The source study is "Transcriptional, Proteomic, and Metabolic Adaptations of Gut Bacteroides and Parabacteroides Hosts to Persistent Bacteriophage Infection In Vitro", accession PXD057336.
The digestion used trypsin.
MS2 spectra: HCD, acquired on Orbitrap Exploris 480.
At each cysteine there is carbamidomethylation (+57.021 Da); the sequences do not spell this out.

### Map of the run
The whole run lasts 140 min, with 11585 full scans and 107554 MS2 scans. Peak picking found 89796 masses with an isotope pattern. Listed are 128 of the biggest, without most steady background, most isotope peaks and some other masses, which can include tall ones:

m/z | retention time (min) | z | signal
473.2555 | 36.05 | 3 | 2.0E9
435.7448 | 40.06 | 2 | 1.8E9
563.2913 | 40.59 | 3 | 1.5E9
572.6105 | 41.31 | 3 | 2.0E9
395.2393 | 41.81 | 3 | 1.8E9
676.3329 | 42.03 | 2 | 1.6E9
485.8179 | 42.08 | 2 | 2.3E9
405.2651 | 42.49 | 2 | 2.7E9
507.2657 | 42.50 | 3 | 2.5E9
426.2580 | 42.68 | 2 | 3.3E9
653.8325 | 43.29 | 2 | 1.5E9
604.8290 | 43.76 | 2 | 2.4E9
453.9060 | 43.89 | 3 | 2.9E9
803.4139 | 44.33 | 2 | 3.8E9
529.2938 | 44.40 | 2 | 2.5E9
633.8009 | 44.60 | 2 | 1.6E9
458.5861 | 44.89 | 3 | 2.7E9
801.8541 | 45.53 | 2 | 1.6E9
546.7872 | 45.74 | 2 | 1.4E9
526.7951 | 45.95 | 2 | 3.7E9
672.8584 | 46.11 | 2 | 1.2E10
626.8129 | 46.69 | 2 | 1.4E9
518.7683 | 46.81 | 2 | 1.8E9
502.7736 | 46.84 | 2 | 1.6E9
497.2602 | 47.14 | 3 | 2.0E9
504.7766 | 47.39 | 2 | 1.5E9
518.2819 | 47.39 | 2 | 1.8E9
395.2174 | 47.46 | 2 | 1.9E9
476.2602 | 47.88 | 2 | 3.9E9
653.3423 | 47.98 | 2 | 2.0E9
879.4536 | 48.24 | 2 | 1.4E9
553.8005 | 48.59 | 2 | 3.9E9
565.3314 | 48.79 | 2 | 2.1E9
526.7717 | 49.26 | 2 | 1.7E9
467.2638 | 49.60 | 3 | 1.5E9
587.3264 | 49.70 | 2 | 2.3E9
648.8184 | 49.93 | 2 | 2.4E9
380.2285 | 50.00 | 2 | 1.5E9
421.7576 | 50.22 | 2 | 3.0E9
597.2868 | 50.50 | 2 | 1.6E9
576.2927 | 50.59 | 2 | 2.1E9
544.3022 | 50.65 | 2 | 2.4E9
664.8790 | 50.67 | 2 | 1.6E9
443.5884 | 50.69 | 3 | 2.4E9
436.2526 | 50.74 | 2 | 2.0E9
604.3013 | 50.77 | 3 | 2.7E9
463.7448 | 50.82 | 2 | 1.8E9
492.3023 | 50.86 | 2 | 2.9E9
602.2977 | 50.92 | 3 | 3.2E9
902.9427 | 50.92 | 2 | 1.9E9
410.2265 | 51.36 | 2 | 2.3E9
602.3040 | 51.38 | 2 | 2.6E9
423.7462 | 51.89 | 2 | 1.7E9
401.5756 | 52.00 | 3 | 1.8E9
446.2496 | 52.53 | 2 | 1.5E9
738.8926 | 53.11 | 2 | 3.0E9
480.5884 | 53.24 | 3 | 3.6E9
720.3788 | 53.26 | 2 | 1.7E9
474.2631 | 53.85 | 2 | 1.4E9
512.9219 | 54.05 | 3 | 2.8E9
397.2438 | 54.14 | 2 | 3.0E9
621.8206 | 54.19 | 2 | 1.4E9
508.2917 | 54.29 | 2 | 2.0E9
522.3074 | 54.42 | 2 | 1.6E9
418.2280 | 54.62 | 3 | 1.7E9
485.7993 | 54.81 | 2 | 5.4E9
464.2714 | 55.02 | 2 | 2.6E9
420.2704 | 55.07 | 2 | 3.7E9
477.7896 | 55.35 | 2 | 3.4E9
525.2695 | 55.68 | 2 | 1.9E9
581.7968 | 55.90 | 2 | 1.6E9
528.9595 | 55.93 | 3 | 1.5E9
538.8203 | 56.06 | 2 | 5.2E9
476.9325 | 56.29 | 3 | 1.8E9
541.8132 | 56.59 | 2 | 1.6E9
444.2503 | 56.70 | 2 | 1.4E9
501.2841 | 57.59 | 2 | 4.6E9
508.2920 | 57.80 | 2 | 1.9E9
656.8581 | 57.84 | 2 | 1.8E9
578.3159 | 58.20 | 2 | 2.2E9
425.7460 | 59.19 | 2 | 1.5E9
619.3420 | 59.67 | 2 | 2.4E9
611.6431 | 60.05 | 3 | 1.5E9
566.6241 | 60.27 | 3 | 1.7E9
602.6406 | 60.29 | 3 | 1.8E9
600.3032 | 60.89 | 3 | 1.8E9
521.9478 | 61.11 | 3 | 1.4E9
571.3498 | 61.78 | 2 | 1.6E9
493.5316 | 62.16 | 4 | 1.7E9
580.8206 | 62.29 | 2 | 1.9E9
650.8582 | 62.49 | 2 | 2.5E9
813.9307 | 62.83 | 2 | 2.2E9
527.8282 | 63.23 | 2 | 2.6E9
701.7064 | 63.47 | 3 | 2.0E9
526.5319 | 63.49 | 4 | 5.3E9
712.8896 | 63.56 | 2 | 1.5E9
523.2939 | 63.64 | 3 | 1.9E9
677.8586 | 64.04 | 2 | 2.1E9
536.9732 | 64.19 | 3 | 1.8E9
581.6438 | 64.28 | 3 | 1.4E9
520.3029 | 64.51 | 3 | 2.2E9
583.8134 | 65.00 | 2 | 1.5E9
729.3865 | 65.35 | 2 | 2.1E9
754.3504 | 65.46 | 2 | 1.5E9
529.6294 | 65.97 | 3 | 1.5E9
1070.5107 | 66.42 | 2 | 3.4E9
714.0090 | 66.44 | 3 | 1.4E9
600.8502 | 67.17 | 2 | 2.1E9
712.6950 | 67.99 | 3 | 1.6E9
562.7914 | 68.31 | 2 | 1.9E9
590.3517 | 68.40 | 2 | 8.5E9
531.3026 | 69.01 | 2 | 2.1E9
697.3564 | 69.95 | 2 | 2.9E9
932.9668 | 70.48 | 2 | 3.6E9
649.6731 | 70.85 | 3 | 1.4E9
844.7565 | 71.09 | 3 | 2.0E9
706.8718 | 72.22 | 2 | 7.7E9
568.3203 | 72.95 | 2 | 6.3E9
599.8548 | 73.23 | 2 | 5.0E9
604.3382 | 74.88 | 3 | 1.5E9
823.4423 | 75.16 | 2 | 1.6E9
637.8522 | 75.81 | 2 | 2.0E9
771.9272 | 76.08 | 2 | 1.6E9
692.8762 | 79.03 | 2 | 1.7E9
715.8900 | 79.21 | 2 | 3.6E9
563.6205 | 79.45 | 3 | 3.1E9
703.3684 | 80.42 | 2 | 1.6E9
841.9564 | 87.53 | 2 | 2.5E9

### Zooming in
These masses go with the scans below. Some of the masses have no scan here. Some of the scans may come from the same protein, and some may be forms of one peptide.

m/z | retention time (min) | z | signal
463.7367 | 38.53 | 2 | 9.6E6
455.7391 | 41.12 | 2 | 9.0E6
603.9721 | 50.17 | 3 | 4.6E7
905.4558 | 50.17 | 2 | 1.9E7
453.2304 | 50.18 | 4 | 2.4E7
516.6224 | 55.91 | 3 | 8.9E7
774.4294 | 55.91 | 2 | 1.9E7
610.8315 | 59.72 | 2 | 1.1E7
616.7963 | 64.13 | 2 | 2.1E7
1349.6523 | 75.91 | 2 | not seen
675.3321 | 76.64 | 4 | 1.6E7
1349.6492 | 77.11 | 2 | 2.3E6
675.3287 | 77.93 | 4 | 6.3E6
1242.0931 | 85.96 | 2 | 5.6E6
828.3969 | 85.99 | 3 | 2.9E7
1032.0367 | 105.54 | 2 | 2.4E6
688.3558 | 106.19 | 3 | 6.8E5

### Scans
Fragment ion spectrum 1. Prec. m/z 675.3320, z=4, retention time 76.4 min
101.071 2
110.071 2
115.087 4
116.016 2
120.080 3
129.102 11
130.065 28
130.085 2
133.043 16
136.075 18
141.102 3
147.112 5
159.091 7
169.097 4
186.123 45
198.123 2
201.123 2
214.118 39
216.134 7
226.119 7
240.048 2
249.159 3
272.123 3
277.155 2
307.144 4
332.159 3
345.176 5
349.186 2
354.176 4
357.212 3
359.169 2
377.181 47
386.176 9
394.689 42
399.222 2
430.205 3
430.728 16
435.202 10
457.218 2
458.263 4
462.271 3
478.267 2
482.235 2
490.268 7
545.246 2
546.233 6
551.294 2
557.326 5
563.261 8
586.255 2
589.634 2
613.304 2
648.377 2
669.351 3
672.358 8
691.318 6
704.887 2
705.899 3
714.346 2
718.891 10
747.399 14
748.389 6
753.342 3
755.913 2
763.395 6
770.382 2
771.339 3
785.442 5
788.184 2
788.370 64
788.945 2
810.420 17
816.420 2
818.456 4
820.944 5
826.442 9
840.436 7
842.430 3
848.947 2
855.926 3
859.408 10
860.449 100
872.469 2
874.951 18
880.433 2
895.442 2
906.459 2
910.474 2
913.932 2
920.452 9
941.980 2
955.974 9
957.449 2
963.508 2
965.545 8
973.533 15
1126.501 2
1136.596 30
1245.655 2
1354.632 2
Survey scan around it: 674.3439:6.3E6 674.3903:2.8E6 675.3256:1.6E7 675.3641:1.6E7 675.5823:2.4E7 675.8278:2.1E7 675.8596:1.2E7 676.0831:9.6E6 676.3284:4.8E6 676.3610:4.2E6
Peak assignments: 147.112 -> y1+ +K, 307.144 -> y2+ +C, 435.202 -> y4+ +GA, 563.261 -> y5+ +Q, 691.318 -> y6+ +Q, 788.370 -> y7+ +P, 394.689 -> y7++, 859.408 -> y8+ +A, 430.205 -> y8++, 913.932 -> y17++, 957.449 -> y18++ +S, 216.134 -> b2+ +SK, 345.176 -> b3+ +E, 458.263 -> b4+ +I, 557.326 -> b5+ +V, 672.358 -> b6+ +D, 785.442 -> b7+ +I, 872.469 -> b8+ +S, 669.351 -> b13++, 718.891 -> b14++ +V, 747.399 -> b15++ +G, 840.436 -> b16++ +W, 920.452 -> b17++ +C, 955.974 -> b18++ +A, 129.102 -> y1-H2O+, 130.085 -> y1-NH3+, 546.233 -> y5-NH3+, 771.339 -> y7-NH3+, 386.176 -> y7-NH3++, 198.123 -> b2-H2O+, 354.176 -> int(PQQ), 482.235 -> int(PQQGA), 101.071 -> imm. Q, 110.071 -> imm. H, 133.043 -> imm. C(cam), 159.091 -> imm. W
Ranked matches:
* SKEIVDISGLTHGVGWCAPQQGACK (confidence 99%)
Looks chimeric with: NVYLPPFEAATK (2+, m/z 675.36): 214.118 -> b2+, 377.181 -> b3+, 490.268 -> b4+, 763.395 -> y7+, 860.449 -> y8+, 973.533 -> y9+, 1136.596 -> y10+

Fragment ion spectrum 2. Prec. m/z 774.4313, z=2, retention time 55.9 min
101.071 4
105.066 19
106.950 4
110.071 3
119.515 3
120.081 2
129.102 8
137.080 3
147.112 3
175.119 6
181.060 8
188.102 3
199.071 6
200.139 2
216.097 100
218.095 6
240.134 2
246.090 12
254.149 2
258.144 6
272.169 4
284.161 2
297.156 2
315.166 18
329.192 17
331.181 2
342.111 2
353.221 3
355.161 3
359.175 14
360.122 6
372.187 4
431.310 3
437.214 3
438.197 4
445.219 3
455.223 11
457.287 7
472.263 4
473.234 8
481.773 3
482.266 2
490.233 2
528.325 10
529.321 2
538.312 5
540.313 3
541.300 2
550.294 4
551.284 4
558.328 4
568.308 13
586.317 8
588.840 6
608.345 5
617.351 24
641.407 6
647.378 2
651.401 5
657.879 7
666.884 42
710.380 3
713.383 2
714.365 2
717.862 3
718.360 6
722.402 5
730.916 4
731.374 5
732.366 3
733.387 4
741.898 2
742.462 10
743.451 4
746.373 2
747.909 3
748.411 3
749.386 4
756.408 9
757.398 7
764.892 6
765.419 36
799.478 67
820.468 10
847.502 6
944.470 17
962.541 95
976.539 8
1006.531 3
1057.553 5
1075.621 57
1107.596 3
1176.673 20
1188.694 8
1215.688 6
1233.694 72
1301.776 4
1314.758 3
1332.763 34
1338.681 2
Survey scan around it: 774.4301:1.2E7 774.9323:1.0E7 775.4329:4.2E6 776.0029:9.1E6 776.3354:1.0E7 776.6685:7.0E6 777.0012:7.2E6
Peak assignments: 175.119 -> y1+ +R, 272.169 -> y2+ +P, 329.192 -> y3+ +G, 457.287 -> y4+ +K, 528.325 -> y5+ +A, 641.407 -> y6+ +L, 742.462 -> y7+ +T, 799.478 -> y8+ +G, 962.541 -> y9+ +Y, 481.773 -> y9++, 1075.621 -> y10+ +L, 538.312 -> y10++, 1176.673 -> y11+ +T, 588.840 -> y11++, 1233.694 -> y12+ +G, 617.351 -> y12++, 1332.763 -> y13+ +V, 666.884 -> y13++, 730.916 -> y14++ +Q, 216.097 -> b2+ +SQ, 315.166 -> b3+ +V, 372.187 -> b4+ +G, 473.234 -> b5+ +T, 586.317 -> b6+ +L, 749.386 -> b7+ +Y, 1215.688 -> y12-H2O+, 608.345 -> y12-H2O++, 1314.758 -> y13-H2O+, 657.879 -> y13-H2O++, 722.402 -> y14-NH3++, 199.071 -> b2-NH3+, 297.156 -> b3-H2O+, 355.161 -> b4-NH3+, 455.223 -> b5-H2O+, 568.308 -> b6-H2O+, 731.374 -> b7-H2O+, 188.102 -> a2+, 558.328 -> a6+, 765.419 -> parent-H2O++, 200.139 -> int(AK), 240.134 -> int(VGT-H2O), 258.144 -> int(VGT), 101.071 -> imm. Q
Ranked matches:
* SQVGTLYGTLAKGPR (confidence 99%)

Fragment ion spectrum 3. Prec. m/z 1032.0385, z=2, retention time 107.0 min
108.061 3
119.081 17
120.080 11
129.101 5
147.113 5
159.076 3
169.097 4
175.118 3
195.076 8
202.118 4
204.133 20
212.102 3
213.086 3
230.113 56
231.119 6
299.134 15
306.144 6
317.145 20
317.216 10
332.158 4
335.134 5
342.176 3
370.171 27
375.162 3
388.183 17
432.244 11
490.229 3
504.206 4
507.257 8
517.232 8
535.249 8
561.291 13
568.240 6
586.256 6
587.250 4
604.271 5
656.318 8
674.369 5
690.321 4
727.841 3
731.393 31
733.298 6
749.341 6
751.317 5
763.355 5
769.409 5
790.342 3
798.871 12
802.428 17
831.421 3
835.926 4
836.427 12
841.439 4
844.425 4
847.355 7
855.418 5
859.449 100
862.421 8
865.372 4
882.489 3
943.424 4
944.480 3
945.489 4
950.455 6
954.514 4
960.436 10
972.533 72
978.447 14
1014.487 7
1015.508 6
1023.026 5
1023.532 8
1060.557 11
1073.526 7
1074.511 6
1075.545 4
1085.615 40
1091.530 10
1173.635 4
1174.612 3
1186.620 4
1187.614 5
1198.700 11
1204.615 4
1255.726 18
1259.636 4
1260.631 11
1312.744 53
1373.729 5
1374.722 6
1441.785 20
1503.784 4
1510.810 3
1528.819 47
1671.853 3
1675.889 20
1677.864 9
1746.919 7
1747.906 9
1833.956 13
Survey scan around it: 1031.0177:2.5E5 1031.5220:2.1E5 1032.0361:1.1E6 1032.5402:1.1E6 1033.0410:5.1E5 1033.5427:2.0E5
Peak assignments: 147.113 -> y1+ +K, 204.133 -> y2+ +G, 317.216 -> y3+ +L, 432.244 -> y4+ +D, 561.291 -> y5+ +E, 674.369 -> y6+ +L, 731.393 -> y7+ +G, 802.428 -> y8+ +A, 859.449 -> y9+ +G, 972.533 -> y10+ +I, 1085.615 -> y11+ +I, 1198.700 -> y12+ +L, 1255.726 -> y13+ +G, 1312.744 -> y14+ +G, 1441.785 -> y15+ +E, 1528.819 -> y16+ +S, 1675.889 -> y17+ +F, 1746.919 -> y18+ +A, 1833.956 -> y19+ +S, 230.113 -> b2+ +TQ, 317.145 -> b3+ +S, 388.183 -> b4+ +A, 535.249 -> b5+ +F, 751.317 -> b7+ +SE, 865.372 -> b9+ +GG, 978.447 -> b10+ +L, 1091.530 -> b11+ +I, 1204.615 -> b12+ +I, 129.101 -> y1-H2O+, 841.439 -> y9-H2O+, 954.514 -> y10-H2O+, 1510.810 -> y16-H2O+, 212.102 -> b2-H2O+, 213.086 -> b2-NH3+, 299.134 -> b3-H2O+, 370.171 -> b4-H2O+, 604.271 -> b6-H2O+, 847.355 -> b9-H2O+, 960.436 -> b10-H2O+, 1073.526 -> b11-H2O+, 1074.511 -> b11-NH3+, 202.118 -> a2+, 507.257 -> a5+, 950.455 -> a10+, 1023.026 -> parent-H2O++, 159.076 -> int(SA), 306.144 -> int(SAF), 120.080 -> imm. F, 1023.532 -> parent-H2O++ isotope
Ranked matches:
* TQSAFSEGGLIIGAGLEDLGK (confidence 99%)

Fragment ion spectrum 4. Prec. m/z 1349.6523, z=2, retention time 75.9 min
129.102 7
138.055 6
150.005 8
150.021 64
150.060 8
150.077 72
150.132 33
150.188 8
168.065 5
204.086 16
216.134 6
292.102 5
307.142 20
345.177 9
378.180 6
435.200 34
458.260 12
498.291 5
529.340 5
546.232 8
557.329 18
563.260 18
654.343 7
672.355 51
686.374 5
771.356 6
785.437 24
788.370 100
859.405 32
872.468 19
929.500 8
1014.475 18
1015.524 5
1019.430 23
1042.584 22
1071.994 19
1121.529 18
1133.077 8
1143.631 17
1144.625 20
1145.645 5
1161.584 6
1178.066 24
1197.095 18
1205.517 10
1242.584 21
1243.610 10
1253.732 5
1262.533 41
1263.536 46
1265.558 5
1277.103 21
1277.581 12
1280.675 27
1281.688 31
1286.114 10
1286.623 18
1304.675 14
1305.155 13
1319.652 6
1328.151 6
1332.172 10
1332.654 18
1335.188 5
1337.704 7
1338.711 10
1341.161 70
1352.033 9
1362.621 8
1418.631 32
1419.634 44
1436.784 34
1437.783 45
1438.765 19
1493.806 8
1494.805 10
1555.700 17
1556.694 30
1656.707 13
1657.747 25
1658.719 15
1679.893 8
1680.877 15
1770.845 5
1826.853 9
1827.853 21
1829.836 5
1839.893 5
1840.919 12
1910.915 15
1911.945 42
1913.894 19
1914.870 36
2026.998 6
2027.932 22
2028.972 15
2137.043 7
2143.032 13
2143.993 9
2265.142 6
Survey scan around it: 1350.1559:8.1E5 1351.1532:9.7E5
Same neutral mass as scan 1, at another charge. The peaks in common include that scan's b6+, b7+, b8+, y2+, y4+, y5+, y7+ and y8+.
Peak assignments: 307.142 -> y2+ +CK, 378.180 -> y3+ +A, 435.200 -> y4+ +G, 563.260 -> y5+ +Q, 788.370 -> y7+ +PQ, 859.405 -> y8+ +A, 1019.430 -> y9+ +C, 1205.517 -> y10+ +W, 1262.533 -> y11+ +G, 1418.631 -> y13+ +GV, 1555.700 -> y14+ +H, 1656.707 -> y15+ +T, 1826.853 -> y17+ +GL, 1913.894 -> y18+ +S, 2026.998 -> y19+ +I, 216.134 -> b2+ +SK, 345.177 -> b3+ +E, 458.260 -> b4+ +I, 557.329 -> b5+ +V, 672.355 -> b6+ +D, 785.437 -> b7+ +I, 872.468 -> b8+ +S, 929.500 -> b9+ +G, 1042.584 -> b10+ +L, 1143.631 -> b11+ +T, 1280.675 -> b12+ +H, 1337.704 -> b13+ +G, 1436.784 -> b14+ +V, 1493.806 -> b15+ +G, 1679.893 -> b16+ +W, 1839.893 -> b17+ +C, 1910.915 -> b18+ +A, 129.102 -> y1-H2O+, 546.232 -> y5-NH3+, 771.356 -> y7-NH3+, 654.343 -> b6-H2O+, 1341.161 -> parent-NH3++, 1144.625 -> b11+ isotope, 1263.536 -> y11+ isotope, 1281.688 -> b12+ isotope, 1338.711 -> b13+ isotope, 1419.634 -> y13+ isotope, 1437.783 -> b14+ isotope, 1494.805 -> b15+ isotope, 1556.694 -> y14+ isotope
Ranked matches:
* SKEIVDISGLTHGVGWCAPQQGACK (confidence 99%)

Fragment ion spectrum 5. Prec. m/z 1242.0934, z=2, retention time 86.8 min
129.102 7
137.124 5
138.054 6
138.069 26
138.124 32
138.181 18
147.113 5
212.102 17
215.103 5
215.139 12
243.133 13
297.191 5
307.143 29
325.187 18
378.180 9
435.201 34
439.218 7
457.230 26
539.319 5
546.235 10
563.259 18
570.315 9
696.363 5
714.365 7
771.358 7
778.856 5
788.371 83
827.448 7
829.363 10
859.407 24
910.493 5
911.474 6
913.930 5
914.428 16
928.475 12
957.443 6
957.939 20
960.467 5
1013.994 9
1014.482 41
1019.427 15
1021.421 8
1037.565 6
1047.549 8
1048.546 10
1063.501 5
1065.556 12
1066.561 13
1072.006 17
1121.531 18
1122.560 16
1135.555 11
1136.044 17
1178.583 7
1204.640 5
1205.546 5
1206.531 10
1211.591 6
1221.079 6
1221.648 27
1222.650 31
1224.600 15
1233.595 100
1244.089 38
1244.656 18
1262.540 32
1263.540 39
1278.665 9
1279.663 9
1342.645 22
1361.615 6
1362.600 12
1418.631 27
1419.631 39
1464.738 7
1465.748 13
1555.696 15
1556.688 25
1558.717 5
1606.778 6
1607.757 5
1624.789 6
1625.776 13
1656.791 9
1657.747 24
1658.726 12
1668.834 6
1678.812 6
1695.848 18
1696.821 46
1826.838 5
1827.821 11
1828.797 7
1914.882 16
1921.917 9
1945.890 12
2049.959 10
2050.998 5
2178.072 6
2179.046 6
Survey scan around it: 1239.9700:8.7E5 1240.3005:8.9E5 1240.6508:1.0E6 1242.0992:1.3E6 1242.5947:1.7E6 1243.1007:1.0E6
Relative to scan 4, the neutral mass is about 215.12 Da lighter. Recurring here: scan 4's y5+, y7+, y8+, y9+, y11+, y13+, y14+ and y17+. Moved by the same mass: scan 4's b6+ to 457.230 (b4+ here), b7+ to 570.315 (b5+ here), b9+ to 714.365 (b7+ here), b10+ to 827.448 (b8+ here), b12+ to 1065.556 (b10+ here).
Peak assignments: 147.113 -> y1+ +K, 307.143 -> y2+ +C, 378.180 -> y3+ +A, 435.201 -> y4+ +G, 563.259 -> y5+ +Q, 788.371 -> y7+ +PQ, 859.407 -> y8+ +A, 1019.427 -> y9+ +C, 1262.540 -> y11+ +GW, 1361.615 -> y12+ +V, 1418.631 -> y13+ +G, 1555.696 -> y14+ +H, 1826.838 -> y17+ +GLT, 913.930 -> y17++, 957.443 -> y18++ +S, 1013.994 -> y19++ +I, 243.133 -> b2+ +EI, 457.230 -> b4+ +VD, 570.315 -> b5+ +I, 714.365 -> b7+ +SG, 827.448 -> b8+ +L, 1065.556 -> b10+ +TH, 1221.648 -> b12+ +GV, 1278.665 -> b13+ +G, 1464.738 -> b14+ +W, 1624.789 -> b15+ +C, 129.102 -> y1-H2O+, 546.235 -> y5-NH3+, 439.218 -> b4-H2O+, 696.363 -> b7-H2O+, 910.493 -> b9-H2O+, 1047.549 -> b10-H2O+, 1606.778 -> b15-H2O+, 215.139 -> a2+, 1037.565 -> a10+, 1233.595 -> parent-NH3++, 215.103 -> int(VD), 1066.561 -> b10+ isotope, 1222.650 -> b12+ isotope, 1263.540 -> y11+ isotope, 1279.663 -> b13+ isotope, 1419.631 -> y13+ isotope, 1556.688 -> y14+ isotope
Ranked matches:
* EIVDISGLTHGVGWCAPQQGACK (confidence 99%)

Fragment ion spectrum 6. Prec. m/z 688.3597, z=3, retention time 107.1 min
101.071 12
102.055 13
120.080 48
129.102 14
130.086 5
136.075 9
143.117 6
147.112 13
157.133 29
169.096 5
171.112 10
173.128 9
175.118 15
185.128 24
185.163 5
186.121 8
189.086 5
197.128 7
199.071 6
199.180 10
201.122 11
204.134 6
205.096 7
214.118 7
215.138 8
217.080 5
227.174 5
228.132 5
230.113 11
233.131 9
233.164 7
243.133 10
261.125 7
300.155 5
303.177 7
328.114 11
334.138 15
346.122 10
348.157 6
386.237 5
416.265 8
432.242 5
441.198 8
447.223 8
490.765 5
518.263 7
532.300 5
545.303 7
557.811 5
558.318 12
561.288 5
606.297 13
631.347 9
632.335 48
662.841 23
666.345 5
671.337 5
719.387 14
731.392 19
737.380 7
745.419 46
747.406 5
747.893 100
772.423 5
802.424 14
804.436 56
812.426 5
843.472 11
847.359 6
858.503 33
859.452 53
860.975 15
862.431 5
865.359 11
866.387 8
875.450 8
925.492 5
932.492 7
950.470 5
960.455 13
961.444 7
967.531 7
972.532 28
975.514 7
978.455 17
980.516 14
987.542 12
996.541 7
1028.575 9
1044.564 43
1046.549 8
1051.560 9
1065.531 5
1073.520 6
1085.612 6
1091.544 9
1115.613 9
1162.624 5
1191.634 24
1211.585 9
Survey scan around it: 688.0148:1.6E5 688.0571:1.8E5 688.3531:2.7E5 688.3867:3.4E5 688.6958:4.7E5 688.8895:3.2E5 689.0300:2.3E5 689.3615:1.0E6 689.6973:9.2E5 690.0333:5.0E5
Same neutral mass as scan 3, in a different charge state and at about the same time. Recurring here: that scan's y2+, y4+, y5+, y7+, y8+, y9+, y10+ and y11+.
Peak assignments: 147.112 -> y1+ +K, 204.134 -> y2+ +G, 432.242 -> y4+ +DL, 561.288 -> y5+ +E, 731.392 -> y7+ +GL, 802.424 -> y8+ +A, 859.452 -> y9+ +G, 972.532 -> y10+ +I, 1085.612 -> y11+ +I, 230.113 -> b2+ +TQ, 865.359 -> b9+, 978.455 -> b10+ +L, 1091.544 -> b11+ +I, 129.102 -> y1-H2O+, 130.086 -> y1-NH3+, 186.121 -> y2-H2O+, 847.359 -> b9-H2O+, 960.455 -> b10-H2O+, 961.444 -> b10-NH3+, 1073.520 -> b11-H2O+, 228.132 -> int(GGL), 300.155 -> int(GLE), 101.071 -> imm. Q, 102.055 -> imm. E, 120.080 -> imm. F
Ranked matches:
* TQSAFSEGGLIIGAGLEDLGK (confidence 99%)
Looks chimeric with: ALFGELLSEIQR (2+, m/z 688.38): 175.118 -> y1+, 185.128 -> b2+, 303.177 -> y2+, 545.303 -> y4+, 631.347 -> b6+, 632.335 -> y5+, 745.419 -> y6+, 858.503 -> y7+, 987.542 -> y8+, 1044.564 -> y9+, 1191.634 -> y10+

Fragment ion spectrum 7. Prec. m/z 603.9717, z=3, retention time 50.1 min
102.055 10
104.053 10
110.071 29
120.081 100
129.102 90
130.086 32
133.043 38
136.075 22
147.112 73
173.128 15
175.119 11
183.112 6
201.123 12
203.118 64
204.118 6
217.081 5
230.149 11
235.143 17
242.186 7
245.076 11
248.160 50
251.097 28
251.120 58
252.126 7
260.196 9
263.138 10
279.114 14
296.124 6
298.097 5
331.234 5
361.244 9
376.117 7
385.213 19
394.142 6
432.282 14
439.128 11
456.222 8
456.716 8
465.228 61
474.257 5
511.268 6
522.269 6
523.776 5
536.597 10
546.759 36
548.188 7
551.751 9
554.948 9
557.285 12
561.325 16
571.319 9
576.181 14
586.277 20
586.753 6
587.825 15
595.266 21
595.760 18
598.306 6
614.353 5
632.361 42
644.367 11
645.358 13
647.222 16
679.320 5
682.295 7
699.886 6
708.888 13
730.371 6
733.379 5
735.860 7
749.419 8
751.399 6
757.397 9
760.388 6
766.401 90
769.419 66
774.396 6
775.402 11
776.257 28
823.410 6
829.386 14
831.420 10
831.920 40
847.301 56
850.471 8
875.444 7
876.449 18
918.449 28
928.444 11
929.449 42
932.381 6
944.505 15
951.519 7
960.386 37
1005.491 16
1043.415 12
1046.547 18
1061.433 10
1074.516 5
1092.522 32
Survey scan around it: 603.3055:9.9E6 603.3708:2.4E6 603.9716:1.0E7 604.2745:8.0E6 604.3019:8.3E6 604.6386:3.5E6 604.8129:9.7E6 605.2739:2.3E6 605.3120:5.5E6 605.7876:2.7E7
Peak assignments: 147.112 -> y1+ +K, 260.196 -> y2+ +L, 331.234 -> y3+ +A, 645.358 -> y6+ +ANE, 760.388 -> y7+ +D, 918.449 -> y9+ +GT, 1046.547 -> y10+ +K, 523.776 -> y10++, 587.825 -> y11++ +K, 644.367 -> y12++ +I, 708.888 -> y13++ +E, 766.401 -> y14++ +D, 511.268 -> y14+++, 831.920 -> y15++ +M, 554.948 -> y15+++, 279.114 -> b2+ +FM, 394.142 -> b3+ +D, 129.102 -> y1-H2O+, 130.086 -> y1-NH3+, 242.186 -> y2-H2O+, 699.886 -> y13-H2O++, 757.397 -> y14-H2O++, 251.120 -> a2+, 376.117 -> int(MDE), 102.055 -> imm. E, 104.053 -> imm. M, 120.081 -> imm. F
Ranked matches:
* FMDEIKKGTDANEALK (confidence 99%)
Looks chimeric with: YVLTANAPETK (2+, m/z 603.82): 248.160 -> y2+, 263.138 -> b2+, 474.257 -> y4+, 730.371 -> y7+, 831.420 -> y8+, 944.505 -> y9+

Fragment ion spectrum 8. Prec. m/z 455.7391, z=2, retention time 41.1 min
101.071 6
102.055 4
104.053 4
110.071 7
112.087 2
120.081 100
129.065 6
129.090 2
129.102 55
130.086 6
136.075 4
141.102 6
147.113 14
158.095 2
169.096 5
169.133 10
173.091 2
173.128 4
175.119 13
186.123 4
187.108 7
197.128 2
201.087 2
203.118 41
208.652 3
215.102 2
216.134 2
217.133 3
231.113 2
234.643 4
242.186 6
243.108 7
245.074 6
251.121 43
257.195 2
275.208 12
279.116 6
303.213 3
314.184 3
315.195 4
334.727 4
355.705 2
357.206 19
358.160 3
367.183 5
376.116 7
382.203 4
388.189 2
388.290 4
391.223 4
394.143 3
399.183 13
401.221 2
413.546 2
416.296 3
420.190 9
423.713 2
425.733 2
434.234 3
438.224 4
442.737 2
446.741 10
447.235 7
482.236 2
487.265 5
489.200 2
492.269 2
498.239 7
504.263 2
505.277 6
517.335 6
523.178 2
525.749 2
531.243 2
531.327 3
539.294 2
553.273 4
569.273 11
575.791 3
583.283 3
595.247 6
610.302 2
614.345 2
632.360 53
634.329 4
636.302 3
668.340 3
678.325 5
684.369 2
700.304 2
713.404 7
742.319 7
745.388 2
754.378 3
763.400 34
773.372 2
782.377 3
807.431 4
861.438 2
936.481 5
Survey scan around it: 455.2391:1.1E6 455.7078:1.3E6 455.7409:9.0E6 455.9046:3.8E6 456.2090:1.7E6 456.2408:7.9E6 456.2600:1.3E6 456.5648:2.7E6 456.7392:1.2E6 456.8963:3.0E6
Relative to scan 7, the neutral mass is about 899.43 Da lighter. The peaks in common include scan 7's b2+, b3+ and y1+. Shifted by that mass, divided by the ion's charge: that scan's y15++ to 382.203 (y6++ here).
Peak assignments: 147.113 -> y1+ +K, 275.208 -> y2+ +K, 388.290 -> y3+ +I, 517.335 -> y4+ +E, 632.360 -> y5+ +D, 763.400 -> y6+ +M, 382.203 -> y6++, 279.116 -> b2+ +FM, 394.143 -> b3+ +D, 523.178 -> b4+ +E, 129.102 -> y1-H2O+, 130.086 -> y1-NH3+, 257.195 -> y2-H2O+, 614.345 -> y5-H2O+, 745.388 -> y6-H2O+, 251.121 -> a2+, 242.186 -> int(IK), 245.074 -> int(DE), 358.160 -> int(DEI), 376.116 -> int(MDE), 489.200 -> int(MDEI), 102.055 -> imm. E, 104.053 -> imm. M, 120.081 -> imm. F
Ranked matches:
* FMDEIKK (confidence 99%)
Looks chimeric with: GANVAGFM[+15.9949]K (2+, m/z 455.72): 129.065 -> b2+, 243.108 -> b3+, 498.239 -> y4+, 569.273 -> y5+, 668.340 -> y6+

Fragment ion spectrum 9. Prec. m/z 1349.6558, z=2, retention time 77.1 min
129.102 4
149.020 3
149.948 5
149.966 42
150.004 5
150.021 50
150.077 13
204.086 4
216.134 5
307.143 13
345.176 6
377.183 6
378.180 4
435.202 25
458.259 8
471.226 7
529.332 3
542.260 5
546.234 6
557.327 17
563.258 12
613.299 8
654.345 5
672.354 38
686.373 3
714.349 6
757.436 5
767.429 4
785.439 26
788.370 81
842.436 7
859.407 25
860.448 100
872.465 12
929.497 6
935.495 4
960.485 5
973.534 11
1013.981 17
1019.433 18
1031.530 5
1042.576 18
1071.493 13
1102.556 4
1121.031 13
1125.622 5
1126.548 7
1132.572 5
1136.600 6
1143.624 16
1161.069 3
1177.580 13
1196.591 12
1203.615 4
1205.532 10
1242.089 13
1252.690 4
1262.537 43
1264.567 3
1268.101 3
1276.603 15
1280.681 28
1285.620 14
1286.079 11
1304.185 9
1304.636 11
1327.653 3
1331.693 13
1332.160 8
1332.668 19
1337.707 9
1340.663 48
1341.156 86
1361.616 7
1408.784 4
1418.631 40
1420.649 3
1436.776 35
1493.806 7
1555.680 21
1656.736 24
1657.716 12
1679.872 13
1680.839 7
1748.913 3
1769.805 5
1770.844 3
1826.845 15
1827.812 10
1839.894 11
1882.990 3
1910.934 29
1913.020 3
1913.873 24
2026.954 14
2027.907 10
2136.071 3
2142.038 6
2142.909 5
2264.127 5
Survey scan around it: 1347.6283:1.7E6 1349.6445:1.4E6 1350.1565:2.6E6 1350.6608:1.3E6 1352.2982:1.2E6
The same neutral mass as scan 1, at another charge. Shared peaks include that scan's b6+, b7+, b8+, y2+, y4+, y5+, y7+ and y8+.
Peak assignments: 307.143 -> y2+ +CK, 378.180 -> y3+ +A, 435.202 -> y4+ +G, 563.258 -> y5+ +Q, 788.370 -> y7+ +PQ, 859.407 -> y8+ +A, 1019.433 -> y9+ +C, 1205.532 -> y10+ +W, 1262.537 -> y11+ +G, 1361.616 -> y12+ +V, 1418.631 -> y13+ +G, 1555.680 -> y14+ +H, 1656.736 -> y15+ +T, 1769.805 -> y16+ +L, 1826.845 -> y17+ +G, 1913.873 -> y18+ +S, 2026.954 -> y19+ +I, 1013.981 -> y19++, 1071.493 -> y20++ +D, 1121.031 -> y21++ +V, 1177.580 -> y22++ +I, 1242.089 -> y23++ +E, 216.134 -> b2+ +SK, 345.176 -> b3+ +E, 458.259 -> b4+ +I, 557.327 -> b5+ +V, 672.354 -> b6+ +D, 785.439 -> b7+ +I, 872.465 -> b8+ +S, 929.497 -> b9+ +G, 1042.576 -> b10+ +L, 1143.624 -> b11+ +T, 1280.681 -> b12+ +H, 1337.707 -> b13+ +G, 1436.776 -> b14+ +V, 1493.806 -> b15+ +G, 1679.872 -> b16+ +W, 1839.894 -> b17+ +C, 1910.934 -> b18+ +A, 2136.071 -> b20+ +PQ, 2264.127 -> b21+ +Q, 1132.572 -> b21++, 1161.069 -> b22++ +G, 1196.591 -> b23++ +A, 1276.603 -> b24++ +C, 129.102 -> y1-H2O+, 546.234 -> y5-NH3+, 654.345 -> b6-H2O+, 767.429 -> b7-H2O+, 1125.622 -> b11-H2O+, 1268.101 -> b24-NH3++, 529.332 -> a5+, 1252.690 -> a12+, 1408.784 -> a14+, 1340.663 -> parent-H2O++, 1341.156 -> parent-NH3++
Ranked matches:
* SKEIVDISGLTHGVGWCAPQQGACK (confidence 99%)

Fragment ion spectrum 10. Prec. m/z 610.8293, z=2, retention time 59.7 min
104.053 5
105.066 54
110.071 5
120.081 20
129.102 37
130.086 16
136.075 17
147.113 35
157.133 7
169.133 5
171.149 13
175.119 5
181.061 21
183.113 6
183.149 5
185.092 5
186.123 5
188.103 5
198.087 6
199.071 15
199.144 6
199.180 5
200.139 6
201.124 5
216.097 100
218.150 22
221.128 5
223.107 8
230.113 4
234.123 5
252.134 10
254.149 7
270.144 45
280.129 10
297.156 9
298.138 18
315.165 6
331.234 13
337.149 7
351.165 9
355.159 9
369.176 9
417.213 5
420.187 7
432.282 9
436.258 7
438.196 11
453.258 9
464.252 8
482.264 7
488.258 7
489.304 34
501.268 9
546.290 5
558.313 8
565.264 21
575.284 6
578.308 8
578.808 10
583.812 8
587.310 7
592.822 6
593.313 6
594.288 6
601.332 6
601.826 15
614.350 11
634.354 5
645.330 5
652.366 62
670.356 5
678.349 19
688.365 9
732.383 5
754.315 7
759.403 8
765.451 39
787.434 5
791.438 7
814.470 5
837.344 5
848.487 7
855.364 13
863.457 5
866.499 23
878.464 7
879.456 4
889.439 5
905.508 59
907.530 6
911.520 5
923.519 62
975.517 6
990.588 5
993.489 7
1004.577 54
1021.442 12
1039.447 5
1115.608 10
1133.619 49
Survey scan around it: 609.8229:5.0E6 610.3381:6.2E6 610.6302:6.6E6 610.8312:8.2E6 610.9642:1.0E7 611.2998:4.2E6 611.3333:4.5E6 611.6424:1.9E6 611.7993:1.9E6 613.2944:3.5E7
Peak assignments: 147.113 -> y1+ +K, 218.150 -> y2+ +A, 331.234 -> y3+ +L, 432.282 -> y4+ +T, 489.304 -> y5+ +G, 652.366 -> y6+ +Y, 765.451 -> y7+ +L, 866.499 -> y8+ +T, 923.519 -> y9+ +G, 1133.619 -> y11+ +Q[-17.0265]V, 199.071 -> b2+ +SQ[-17.0265], 298.138 -> b3+ +V, 355.159 -> b4+ +G, 129.102 -> y1-H2O+, 130.086 -> y1-NH3+, 200.139 -> y2-H2O+, 201.124 -> y2-NH3+, 634.354 -> y6-H2O+, 848.487 -> y8-H2O+, 905.508 -> y9-H2O+, 453.258 -> y9-H2O++, 1004.577 -> y10-H2O+, 1115.608 -> y11-H2O+, 558.313 -> y11-H2O++, 181.061 -> b2-H2O+, 280.129 -> b3-H2O+, 337.149 -> b4-H2O+, 438.196 -> b5-H2O+, 270.144 -> a3+, 601.826 -> parent-H2O++, 369.176 -> int(Q[-17.0265]VGT), 136.075 -> imm. Y
Ranked matches:
* SQ[-17.0265]VGTLYGTLAK (confidence 35%)

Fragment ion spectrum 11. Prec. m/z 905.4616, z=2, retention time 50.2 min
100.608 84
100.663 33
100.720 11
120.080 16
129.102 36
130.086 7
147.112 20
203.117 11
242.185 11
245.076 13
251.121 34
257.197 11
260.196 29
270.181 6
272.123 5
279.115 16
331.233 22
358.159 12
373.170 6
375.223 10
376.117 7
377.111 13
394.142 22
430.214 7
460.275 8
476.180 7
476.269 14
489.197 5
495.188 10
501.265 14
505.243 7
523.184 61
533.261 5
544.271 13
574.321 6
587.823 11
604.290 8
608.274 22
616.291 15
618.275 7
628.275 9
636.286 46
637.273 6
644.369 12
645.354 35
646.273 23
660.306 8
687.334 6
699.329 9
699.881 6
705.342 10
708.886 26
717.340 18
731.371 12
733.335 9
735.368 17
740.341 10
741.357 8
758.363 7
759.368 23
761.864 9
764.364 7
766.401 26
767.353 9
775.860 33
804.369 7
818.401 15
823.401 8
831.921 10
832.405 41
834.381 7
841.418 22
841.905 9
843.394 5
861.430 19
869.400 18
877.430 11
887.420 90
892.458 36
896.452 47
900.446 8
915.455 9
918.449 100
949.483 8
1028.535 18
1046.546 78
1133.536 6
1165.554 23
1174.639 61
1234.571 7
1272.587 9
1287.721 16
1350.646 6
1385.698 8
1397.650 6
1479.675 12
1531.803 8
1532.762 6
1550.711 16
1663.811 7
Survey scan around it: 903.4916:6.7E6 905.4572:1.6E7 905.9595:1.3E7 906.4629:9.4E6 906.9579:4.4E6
Same neutral mass as scan 7, at another charge and at about the same time. Recurring here: scan 7's y6+, y9+, y10+, y11++, y12++, y13++, y14++ and y15++.
Peak assignments: 147.112 -> y1+ +K, 260.196 -> y2+ +L, 331.233 -> y3+ +A, 460.275 -> y4+ +E, 574.321 -> y5+ +N, 645.354 -> y6+ +A, 861.430 -> y8+ +TD, 918.449 -> y9+ +G, 1046.546 -> y10+ +K, 1174.639 -> y11+ +K, 587.823 -> y11++, 1287.721 -> y12+ +I, 644.369 -> y12++, 708.886 -> y13++ +E, 1531.803 -> y14+ +D, 766.401 -> y14++, 831.921 -> y15++ +M, 279.115 -> b2+ +FM, 394.142 -> b3+ +D, 523.184 -> b4+ +E, 764.364 -> b6+ +IK, 892.458 -> b7+ +K, 949.483 -> b8+ +G, 1165.554 -> b10+ +TD, 1479.675 -> b13+ +ANE, 740.341 -> b13++, 1550.711 -> b14+ +A, 775.860 -> b14++, 1663.811 -> b15+ +L, 832.405 -> b15++, 129.102 -> y1-H2O+, 130.086 -> y1-NH3+, 242.185 -> y2-H2O+, 900.446 -> y9-H2O+, 1028.535 -> y10-H2O+, 699.881 -> y13-H2O++, 767.353 -> b14-NH3++, 823.401 -> b15-H2O++, 251.121 -> a2+, 495.188 -> a4+, 896.452 -> parent-H2O++, 245.076 -> int(DE), 257.197 -> int(KK), 358.159 -> int(DEI), 376.117 -> int(MDE), 489.197 -> int(MDEI), 120.080 -> imm. F
Ranked matches:
* FMDEIKKGTDANEALK (confidence 90%)

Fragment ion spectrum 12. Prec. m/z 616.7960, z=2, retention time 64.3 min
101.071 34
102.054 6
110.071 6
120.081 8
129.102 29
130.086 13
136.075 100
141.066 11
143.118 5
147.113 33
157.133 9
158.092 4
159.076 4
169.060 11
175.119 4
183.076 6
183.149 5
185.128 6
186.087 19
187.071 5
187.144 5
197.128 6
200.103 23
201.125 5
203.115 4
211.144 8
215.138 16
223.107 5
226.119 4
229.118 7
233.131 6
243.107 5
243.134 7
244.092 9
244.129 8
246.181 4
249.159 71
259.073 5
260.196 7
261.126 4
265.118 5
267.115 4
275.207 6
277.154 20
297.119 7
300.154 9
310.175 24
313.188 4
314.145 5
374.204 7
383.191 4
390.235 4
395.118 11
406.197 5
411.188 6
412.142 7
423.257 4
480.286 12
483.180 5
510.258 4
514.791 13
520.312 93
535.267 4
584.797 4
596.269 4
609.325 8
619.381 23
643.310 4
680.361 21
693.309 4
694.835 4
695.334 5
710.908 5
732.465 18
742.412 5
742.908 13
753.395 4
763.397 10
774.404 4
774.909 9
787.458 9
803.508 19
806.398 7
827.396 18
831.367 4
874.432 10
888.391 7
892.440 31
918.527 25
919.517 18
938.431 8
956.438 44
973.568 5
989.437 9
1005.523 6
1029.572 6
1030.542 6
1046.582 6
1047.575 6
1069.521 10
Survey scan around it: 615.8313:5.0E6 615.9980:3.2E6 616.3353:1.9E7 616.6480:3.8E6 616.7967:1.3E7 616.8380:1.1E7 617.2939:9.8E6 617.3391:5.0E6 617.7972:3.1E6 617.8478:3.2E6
Peak assignments: 147.113 -> y1+ +K, 260.196 -> y2+ +I, 423.257 -> y3+ +Y, 480.286 -> y4+ +G, 609.325 -> y5+ +E, 680.361 -> y6+ +A, 827.396 -> y7+ +M[+15.9949], 956.438 -> y8+ +E, 1069.521 -> y9+ +L, 535.267 -> y9++, 277.154 -> b2+ +YL, 406.197 -> b3+ +E, 129.102 -> y1-H2O+, 130.086 -> y1-NH3+, 763.397 -> y7-CH4SO+, 892.440 -> y8-CH4SO+, 938.431 -> y8-H2O+, 1005.523 -> y9-CH4SO+, 249.159 -> a2+, 584.797 -> parent-CH4SO++, 102.054 -> imm. E, 136.075 -> imm. Y
Ranked matches:
* YLEM[+15.9949]AEGYIK (confidence 99%)
Looks chimeric with: ANQDALVPIYK (2+, m/z 616.33): 186.087 -> b2+, 310.175 -> y2+, 314.145 -> b3+, 520.312 -> y4+, 619.381 -> y5+, 732.465 -> y6+, 918.527 -> y8+, 1046.582 -> y9+

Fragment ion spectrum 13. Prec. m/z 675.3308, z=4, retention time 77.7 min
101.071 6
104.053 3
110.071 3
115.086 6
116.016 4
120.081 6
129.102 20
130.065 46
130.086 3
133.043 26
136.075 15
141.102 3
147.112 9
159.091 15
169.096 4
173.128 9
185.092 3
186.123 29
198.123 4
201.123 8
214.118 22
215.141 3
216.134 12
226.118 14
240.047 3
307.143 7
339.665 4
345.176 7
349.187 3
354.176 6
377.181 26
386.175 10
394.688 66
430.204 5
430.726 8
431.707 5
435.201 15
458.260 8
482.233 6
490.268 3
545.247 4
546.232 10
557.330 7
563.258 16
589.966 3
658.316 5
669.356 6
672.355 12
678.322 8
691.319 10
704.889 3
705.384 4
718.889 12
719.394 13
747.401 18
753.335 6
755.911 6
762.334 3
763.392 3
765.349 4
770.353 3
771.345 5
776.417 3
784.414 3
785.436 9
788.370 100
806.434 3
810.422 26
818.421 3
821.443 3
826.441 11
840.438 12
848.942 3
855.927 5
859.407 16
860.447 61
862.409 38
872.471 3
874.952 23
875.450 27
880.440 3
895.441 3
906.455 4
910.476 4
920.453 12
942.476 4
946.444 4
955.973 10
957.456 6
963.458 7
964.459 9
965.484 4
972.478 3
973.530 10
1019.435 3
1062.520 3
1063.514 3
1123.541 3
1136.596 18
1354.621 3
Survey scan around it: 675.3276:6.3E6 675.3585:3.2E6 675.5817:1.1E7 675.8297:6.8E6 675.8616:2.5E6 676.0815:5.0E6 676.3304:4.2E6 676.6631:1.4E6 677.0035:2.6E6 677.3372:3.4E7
The same neutral mass as scan 9, in a different charge state. The peaks in common include scan 9's b7+, b8+, y2+, y4+, y5+, y7+, y8+ and y9+.
Peak assignments: 147.112 -> y1+ +K, 307.143 -> y2+ +C, 435.201 -> y4+ +GA, 563.258 -> y5+ +Q, 691.319 -> y6+ +Q, 788.370 -> y7+ +P, 394.688 -> y7++, 859.407 -> y8+ +A, 430.204 -> y8++, 1019.435 -> y9+ +C, 216.134 -> b2+ +SK, 345.176 -> b3+ +E, 458.260 -> b4+ +I, 557.330 -> b5+ +V, 672.355 -> b6+ +D, 785.436 -> b7+ +I, 872.471 -> b8+ +S, 669.356 -> b13++, 718.889 -> b14++ +V, 747.401 -> b15++ +G, 840.438 -> b16++ +W, 920.453 -> b17++ +C, 955.973 -> b18++ +A, 129.102 -> y1-H2O+, 130.086 -> y1-NH3+, 546.232 -> y5-NH3+, 771.345 -> y7-NH3+, 386.175 -> y7-NH3++, 198.123 -> b2-H2O+, 141.102 -> int(AP-CO), 169.096 -> int(AP), 214.118 -> int(GVG), 226.118 -> int(PQ), 354.176 -> int(PQQ), 482.233 -> int(PQQGA), 101.071 -> imm. Q, 110.071 -> imm. H, 133.043 -> imm. C(cam), 159.091 -> imm. W, 719.394 -> b14++ isotope
Ranked matches:
* SKEIVDISGLTHGVGWCAPQQGACK (confidence 99%)
Looks chimeric with: SIMQTFGAQVTPSPSMSTR (3+, m/z 675.99): 201.123 -> b2+, 678.322 -> y6+, 765.349 -> y7+, 862.409 -> y8+, 963.458 -> y9+, 964.459 -> b9+, 1062.520 -> y10+, 1063.514 -> b10+

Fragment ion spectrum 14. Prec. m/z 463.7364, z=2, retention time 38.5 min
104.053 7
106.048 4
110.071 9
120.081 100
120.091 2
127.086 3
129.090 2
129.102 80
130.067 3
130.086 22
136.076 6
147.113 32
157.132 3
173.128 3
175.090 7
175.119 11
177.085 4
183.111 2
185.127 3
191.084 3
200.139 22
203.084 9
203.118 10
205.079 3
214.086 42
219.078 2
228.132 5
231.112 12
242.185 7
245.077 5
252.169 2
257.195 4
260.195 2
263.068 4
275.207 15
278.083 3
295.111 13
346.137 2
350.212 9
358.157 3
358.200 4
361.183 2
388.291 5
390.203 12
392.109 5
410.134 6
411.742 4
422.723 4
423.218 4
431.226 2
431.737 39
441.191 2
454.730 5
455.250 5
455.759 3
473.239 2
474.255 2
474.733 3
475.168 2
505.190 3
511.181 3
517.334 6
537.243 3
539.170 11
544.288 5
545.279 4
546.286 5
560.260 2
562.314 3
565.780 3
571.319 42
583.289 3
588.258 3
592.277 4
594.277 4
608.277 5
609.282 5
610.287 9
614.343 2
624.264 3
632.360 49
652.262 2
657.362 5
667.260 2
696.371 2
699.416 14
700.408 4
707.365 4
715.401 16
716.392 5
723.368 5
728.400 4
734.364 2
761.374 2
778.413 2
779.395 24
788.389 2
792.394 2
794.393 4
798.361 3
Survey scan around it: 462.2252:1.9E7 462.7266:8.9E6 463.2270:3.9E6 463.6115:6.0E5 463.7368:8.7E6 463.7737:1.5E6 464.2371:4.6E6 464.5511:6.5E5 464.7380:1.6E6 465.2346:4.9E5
Against scan 8, the neutral mass is about 15.99 Da heavier. Recurring here: scan 8's y1+, y2+, y3+, y4+ and y5+. Moved by the same mass, divided by the ion's charge: scan 8's b2+ to 295.111, b3+ to 410.134, y6+ to 779.395, y6++ to 390.203.
Peak assignments: 147.113 -> y1+ +K, 275.207 -> y2+ +K, 388.291 -> y3+ +I, 517.334 -> y4+ +E, 632.360 -> y5+ +D, 779.395 -> y6+ +M[+15.9949], 390.203 -> y6++, 295.111 -> b2+ +FM[+15.9949], 410.134 -> b3+ +D, 652.262 -> b5+ +EI, 129.102 -> y1-H2O+, 130.086 -> y1-NH3+, 257.195 -> y2-H2O+, 614.343 -> y5-H2O+, 715.401 -> y6-CH4SO+, 358.200 -> y6-CH4SO++, 231.112 -> b2-CH4SO+, 346.137 -> b3-CH4SO+, 624.264 -> a5+, 431.737 -> parent-CH4SO++, 454.730 -> parent-H2O++, 392.109 -> int(M[+15.9949]DE), 104.053 -> imm. M, 120.081 -> imm. F
Ranked matches:
* FM[+15.9949]DEIKK (confidence 99%)

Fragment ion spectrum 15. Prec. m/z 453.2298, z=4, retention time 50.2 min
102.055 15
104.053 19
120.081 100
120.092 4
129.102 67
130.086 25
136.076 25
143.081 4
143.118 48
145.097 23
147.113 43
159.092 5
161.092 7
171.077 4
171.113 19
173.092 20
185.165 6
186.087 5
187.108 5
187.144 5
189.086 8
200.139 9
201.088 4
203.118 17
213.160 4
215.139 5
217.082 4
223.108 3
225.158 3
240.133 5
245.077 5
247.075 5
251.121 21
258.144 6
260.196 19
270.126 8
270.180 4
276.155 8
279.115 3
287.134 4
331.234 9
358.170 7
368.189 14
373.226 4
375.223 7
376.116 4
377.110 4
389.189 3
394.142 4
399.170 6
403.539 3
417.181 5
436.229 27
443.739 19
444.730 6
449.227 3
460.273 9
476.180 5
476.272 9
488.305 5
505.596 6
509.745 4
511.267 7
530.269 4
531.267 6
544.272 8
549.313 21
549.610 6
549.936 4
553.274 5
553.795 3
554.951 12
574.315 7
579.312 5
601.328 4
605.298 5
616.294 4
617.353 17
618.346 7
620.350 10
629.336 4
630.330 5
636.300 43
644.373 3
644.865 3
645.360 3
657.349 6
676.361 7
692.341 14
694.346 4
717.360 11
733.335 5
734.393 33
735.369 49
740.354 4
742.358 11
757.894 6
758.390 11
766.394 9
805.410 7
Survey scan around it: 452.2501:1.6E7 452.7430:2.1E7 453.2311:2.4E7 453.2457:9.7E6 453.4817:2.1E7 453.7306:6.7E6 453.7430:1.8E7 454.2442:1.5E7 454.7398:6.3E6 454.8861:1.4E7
The same neutral mass as scan 7, at another charge and at about the same time. Shared peaks include that scan's y1+, y2+, y3+, y6+, y12++, y14++, y14+++ and y15+++.
Peak assignments: 147.113 -> y1+ +K, 260.196 -> y2+ +L, 331.234 -> y3+ +A, 460.273 -> y4+ +E, 574.315 -> y5+ +N, 645.360 -> y6+ +A, 644.373 -> y12++, 766.394 -> y14++ +DE, 511.267 -> y14+++, 554.951 -> y15+++ +M, 279.115 -> b2+ +FM, 394.142 -> b3+ +D, 389.189 -> b10+++, 740.354 -> b13++ +ANE, 129.102 -> y1-H2O+, 130.086 -> y1-NH3+, 579.312 -> y11-NH3++, 757.894 -> y14-NH3++, 251.121 -> a2+, 376.116 -> int(MDE), 102.055 -> imm. E, 104.053 -> imm. M, 120.081 -> imm. F
Ranked matches:
* FMDEIKKGTDANEALK (confidence 99%)
Looks chimeric with: GLVCTDLK (2+, m/z 453.24): 171.113 -> b2+, 270.180 -> b3+, 375.223 -> y3+, 476.272 -> y4+, 636.300 -> y5+, 735.369 -> y6+

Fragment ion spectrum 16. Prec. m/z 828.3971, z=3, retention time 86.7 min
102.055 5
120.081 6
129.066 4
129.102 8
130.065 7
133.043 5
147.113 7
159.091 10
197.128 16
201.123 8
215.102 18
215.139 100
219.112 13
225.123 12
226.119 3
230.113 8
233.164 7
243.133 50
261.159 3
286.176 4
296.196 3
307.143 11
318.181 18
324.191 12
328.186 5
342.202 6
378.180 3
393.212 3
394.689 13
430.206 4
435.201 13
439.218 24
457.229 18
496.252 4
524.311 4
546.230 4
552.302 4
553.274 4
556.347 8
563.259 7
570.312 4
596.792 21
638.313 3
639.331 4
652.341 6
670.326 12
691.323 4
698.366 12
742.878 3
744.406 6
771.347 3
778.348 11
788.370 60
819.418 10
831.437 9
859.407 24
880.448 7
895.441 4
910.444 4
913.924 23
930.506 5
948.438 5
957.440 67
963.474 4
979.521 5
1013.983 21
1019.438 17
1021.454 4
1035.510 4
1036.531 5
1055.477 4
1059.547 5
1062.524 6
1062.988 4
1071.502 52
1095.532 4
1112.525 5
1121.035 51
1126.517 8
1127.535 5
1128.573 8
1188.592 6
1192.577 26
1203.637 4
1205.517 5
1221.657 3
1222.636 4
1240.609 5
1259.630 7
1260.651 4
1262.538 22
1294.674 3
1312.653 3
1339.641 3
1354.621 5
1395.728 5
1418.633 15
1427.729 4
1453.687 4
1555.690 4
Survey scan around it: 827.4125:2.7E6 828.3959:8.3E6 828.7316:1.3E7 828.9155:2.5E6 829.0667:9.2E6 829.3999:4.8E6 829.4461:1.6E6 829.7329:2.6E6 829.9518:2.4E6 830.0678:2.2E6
The same neutral mass as scan 5, at another charge and at about the same time. The peaks in common include scan 5's y8+, y9+, y11+, y13+, y14+, y17++, y18++ and y19++.
Peak assignments: 147.113 -> y1+ +K, 307.143 -> y2+ +C, 378.180 -> y3+ +A, 435.201 -> y4+ +G, 563.259 -> y5+ +Q, 691.323 -> y6+ +Q, 788.370 -> y7+ +P, 394.689 -> y7++, 859.407 -> y8+ +A, 430.206 -> y8++, 1019.438 -> y9+ +C, 1205.517 -> y10+ +W, 1262.538 -> y11+ +G, 1418.633 -> y13+ +GV, 1555.690 -> y14+ +H, 778.348 -> y14++, 913.924 -> y17++ +GLT, 957.440 -> y18++ +S, 1013.983 -> y19++ +I, 1071.502 -> y20++ +D, 1121.035 -> y21++ +V, 243.133 -> b2+ +EI, 342.202 -> b3+ +V, 457.229 -> b4+ +D, 570.312 -> b5+ +I, 129.102 -> y1-H2O+, 546.230 -> y5-NH3+, 771.347 -> y7-NH3+, 948.438 -> y18-H2O++, 1062.988 -> y20-NH3++, 1112.525 -> y21-NH3++, 225.123 -> b2-H2O+, 324.191 -> b3-H2O+, 439.218 -> b4-H2O+, 552.302 -> b5-H2O+, 639.331 -> b6-H2O+, 1203.637 -> b12-H2O+, 1260.651 -> b13-H2O+, 102.055 -> a1+, 215.139 -> a2+, 129.066 -> int(GA), 201.123 -> int(IS), 215.102 -> int(VD), 226.119 -> int(PQ), 328.186 -> int(IVD), 133.043 -> imm. C(cam), 159.091 -> imm. W
Ranked matches:
* EIVDISGLTHGVGWCAPQQGACK (confidence 99%)

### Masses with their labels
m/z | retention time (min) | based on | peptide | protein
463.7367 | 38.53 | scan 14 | FM[+15.9949]DEIKK | NIF system FeS cluster assembly NifU N-terminal domain-containing protein (A0A139LRU6)
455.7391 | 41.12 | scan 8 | FMDEIKK | NIF system FeS cluster assembly NifU N-terminal domain-containing protein (A0A139LRU6)
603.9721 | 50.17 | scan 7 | FMDEIKKGTDANEALK | NIF system FeS cluster assembly NifU N-terminal domain-containing protein (A0A139LRU6)
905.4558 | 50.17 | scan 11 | FMDEIKKGTDANEALK | NIF system FeS cluster assembly NifU N-terminal domain-containing protein (A0A139LRU6)
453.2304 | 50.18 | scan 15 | FMDEIKKGTDANEALK | NIF system FeS cluster assembly NifU N-terminal domain-containing protein (A0A139LRU6)
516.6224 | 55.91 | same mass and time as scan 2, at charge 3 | SQVGTLYGTLAKGPR | NIF system FeS cluster assembly NifU N-terminal domain-containing protein (A0A139LRU6)
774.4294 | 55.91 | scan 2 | SQVGTLYGTLAKGPR | NIF system FeS cluster assembly NifU N-terminal domain-containing protein (A0A139LRU6)
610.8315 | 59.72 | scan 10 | SQ[-17.0265]VGTLYGTLAK (only a guess) | NIF system FeS cluster assembly NifU N-terminal domain-containing protein (A0A139LRU6), if the peptide is right
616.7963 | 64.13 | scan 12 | YLEM[+15.9949]AEGYIK | NIF system FeS cluster assembly NifU N-terminal domain-containing protein (A0A139LRU6)
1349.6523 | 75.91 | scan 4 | SKEIVDISGLTHGVGWCAPQQGACK | NIF system FeS cluster assembly NifU N-terminal domain-containing protein (A0A139LRU6)
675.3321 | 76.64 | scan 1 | SKEIVDISGLTHGVGWCAPQQGACK | NIF system FeS cluster assembly NifU N-terminal domain-containing protein (A0A139LRU6)
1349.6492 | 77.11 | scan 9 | SKEIVDISGLTHGVGWCAPQQGACK | NIF system FeS cluster assembly NifU N-terminal domain-containing protein (A0A139LRU6)
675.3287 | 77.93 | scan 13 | SKEIVDISGLTHGVGWCAPQQGACK | NIF system FeS cluster assembly NifU N-terminal domain-containing protein (A0A139LRU6)
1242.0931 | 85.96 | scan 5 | EIVDISGLTHGVGWCAPQQGACK | NIF system FeS cluster assembly NifU N-terminal domain-containing protein (A0A139LRU6)
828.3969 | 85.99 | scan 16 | EIVDISGLTHGVGWCAPQQGACK | NIF system FeS cluster assembly NifU N-terminal domain-containing protein (A0A139LRU6)
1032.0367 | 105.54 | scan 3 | TQSAFSEGGLIIGAGLEDLGK | NIF system FeS cluster assembly NifU N-terminal domain-containing protein (A0A139LRU6)
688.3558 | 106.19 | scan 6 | TQSAFSEGGLIIGAGLEDLGK | NIF system FeS cluster assembly NifU N-terminal domain-containing protein (A0A139LRU6)

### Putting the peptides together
- Scans 1, 2, 3, 4, 5, 6, 7, 8, 9, 11, 12, 13, 14, 15 and 16: 7 peptides of NIF system FeS cluster assembly NifU N-terminal domain-containing protein (HMPREF2531_00986, A0A139LRU6, Bacteroides intestinalis). These scans cover residues 33-57, 125-145, 149-173 and 194-209 of its 233 residues. Scan 10 may belong here too.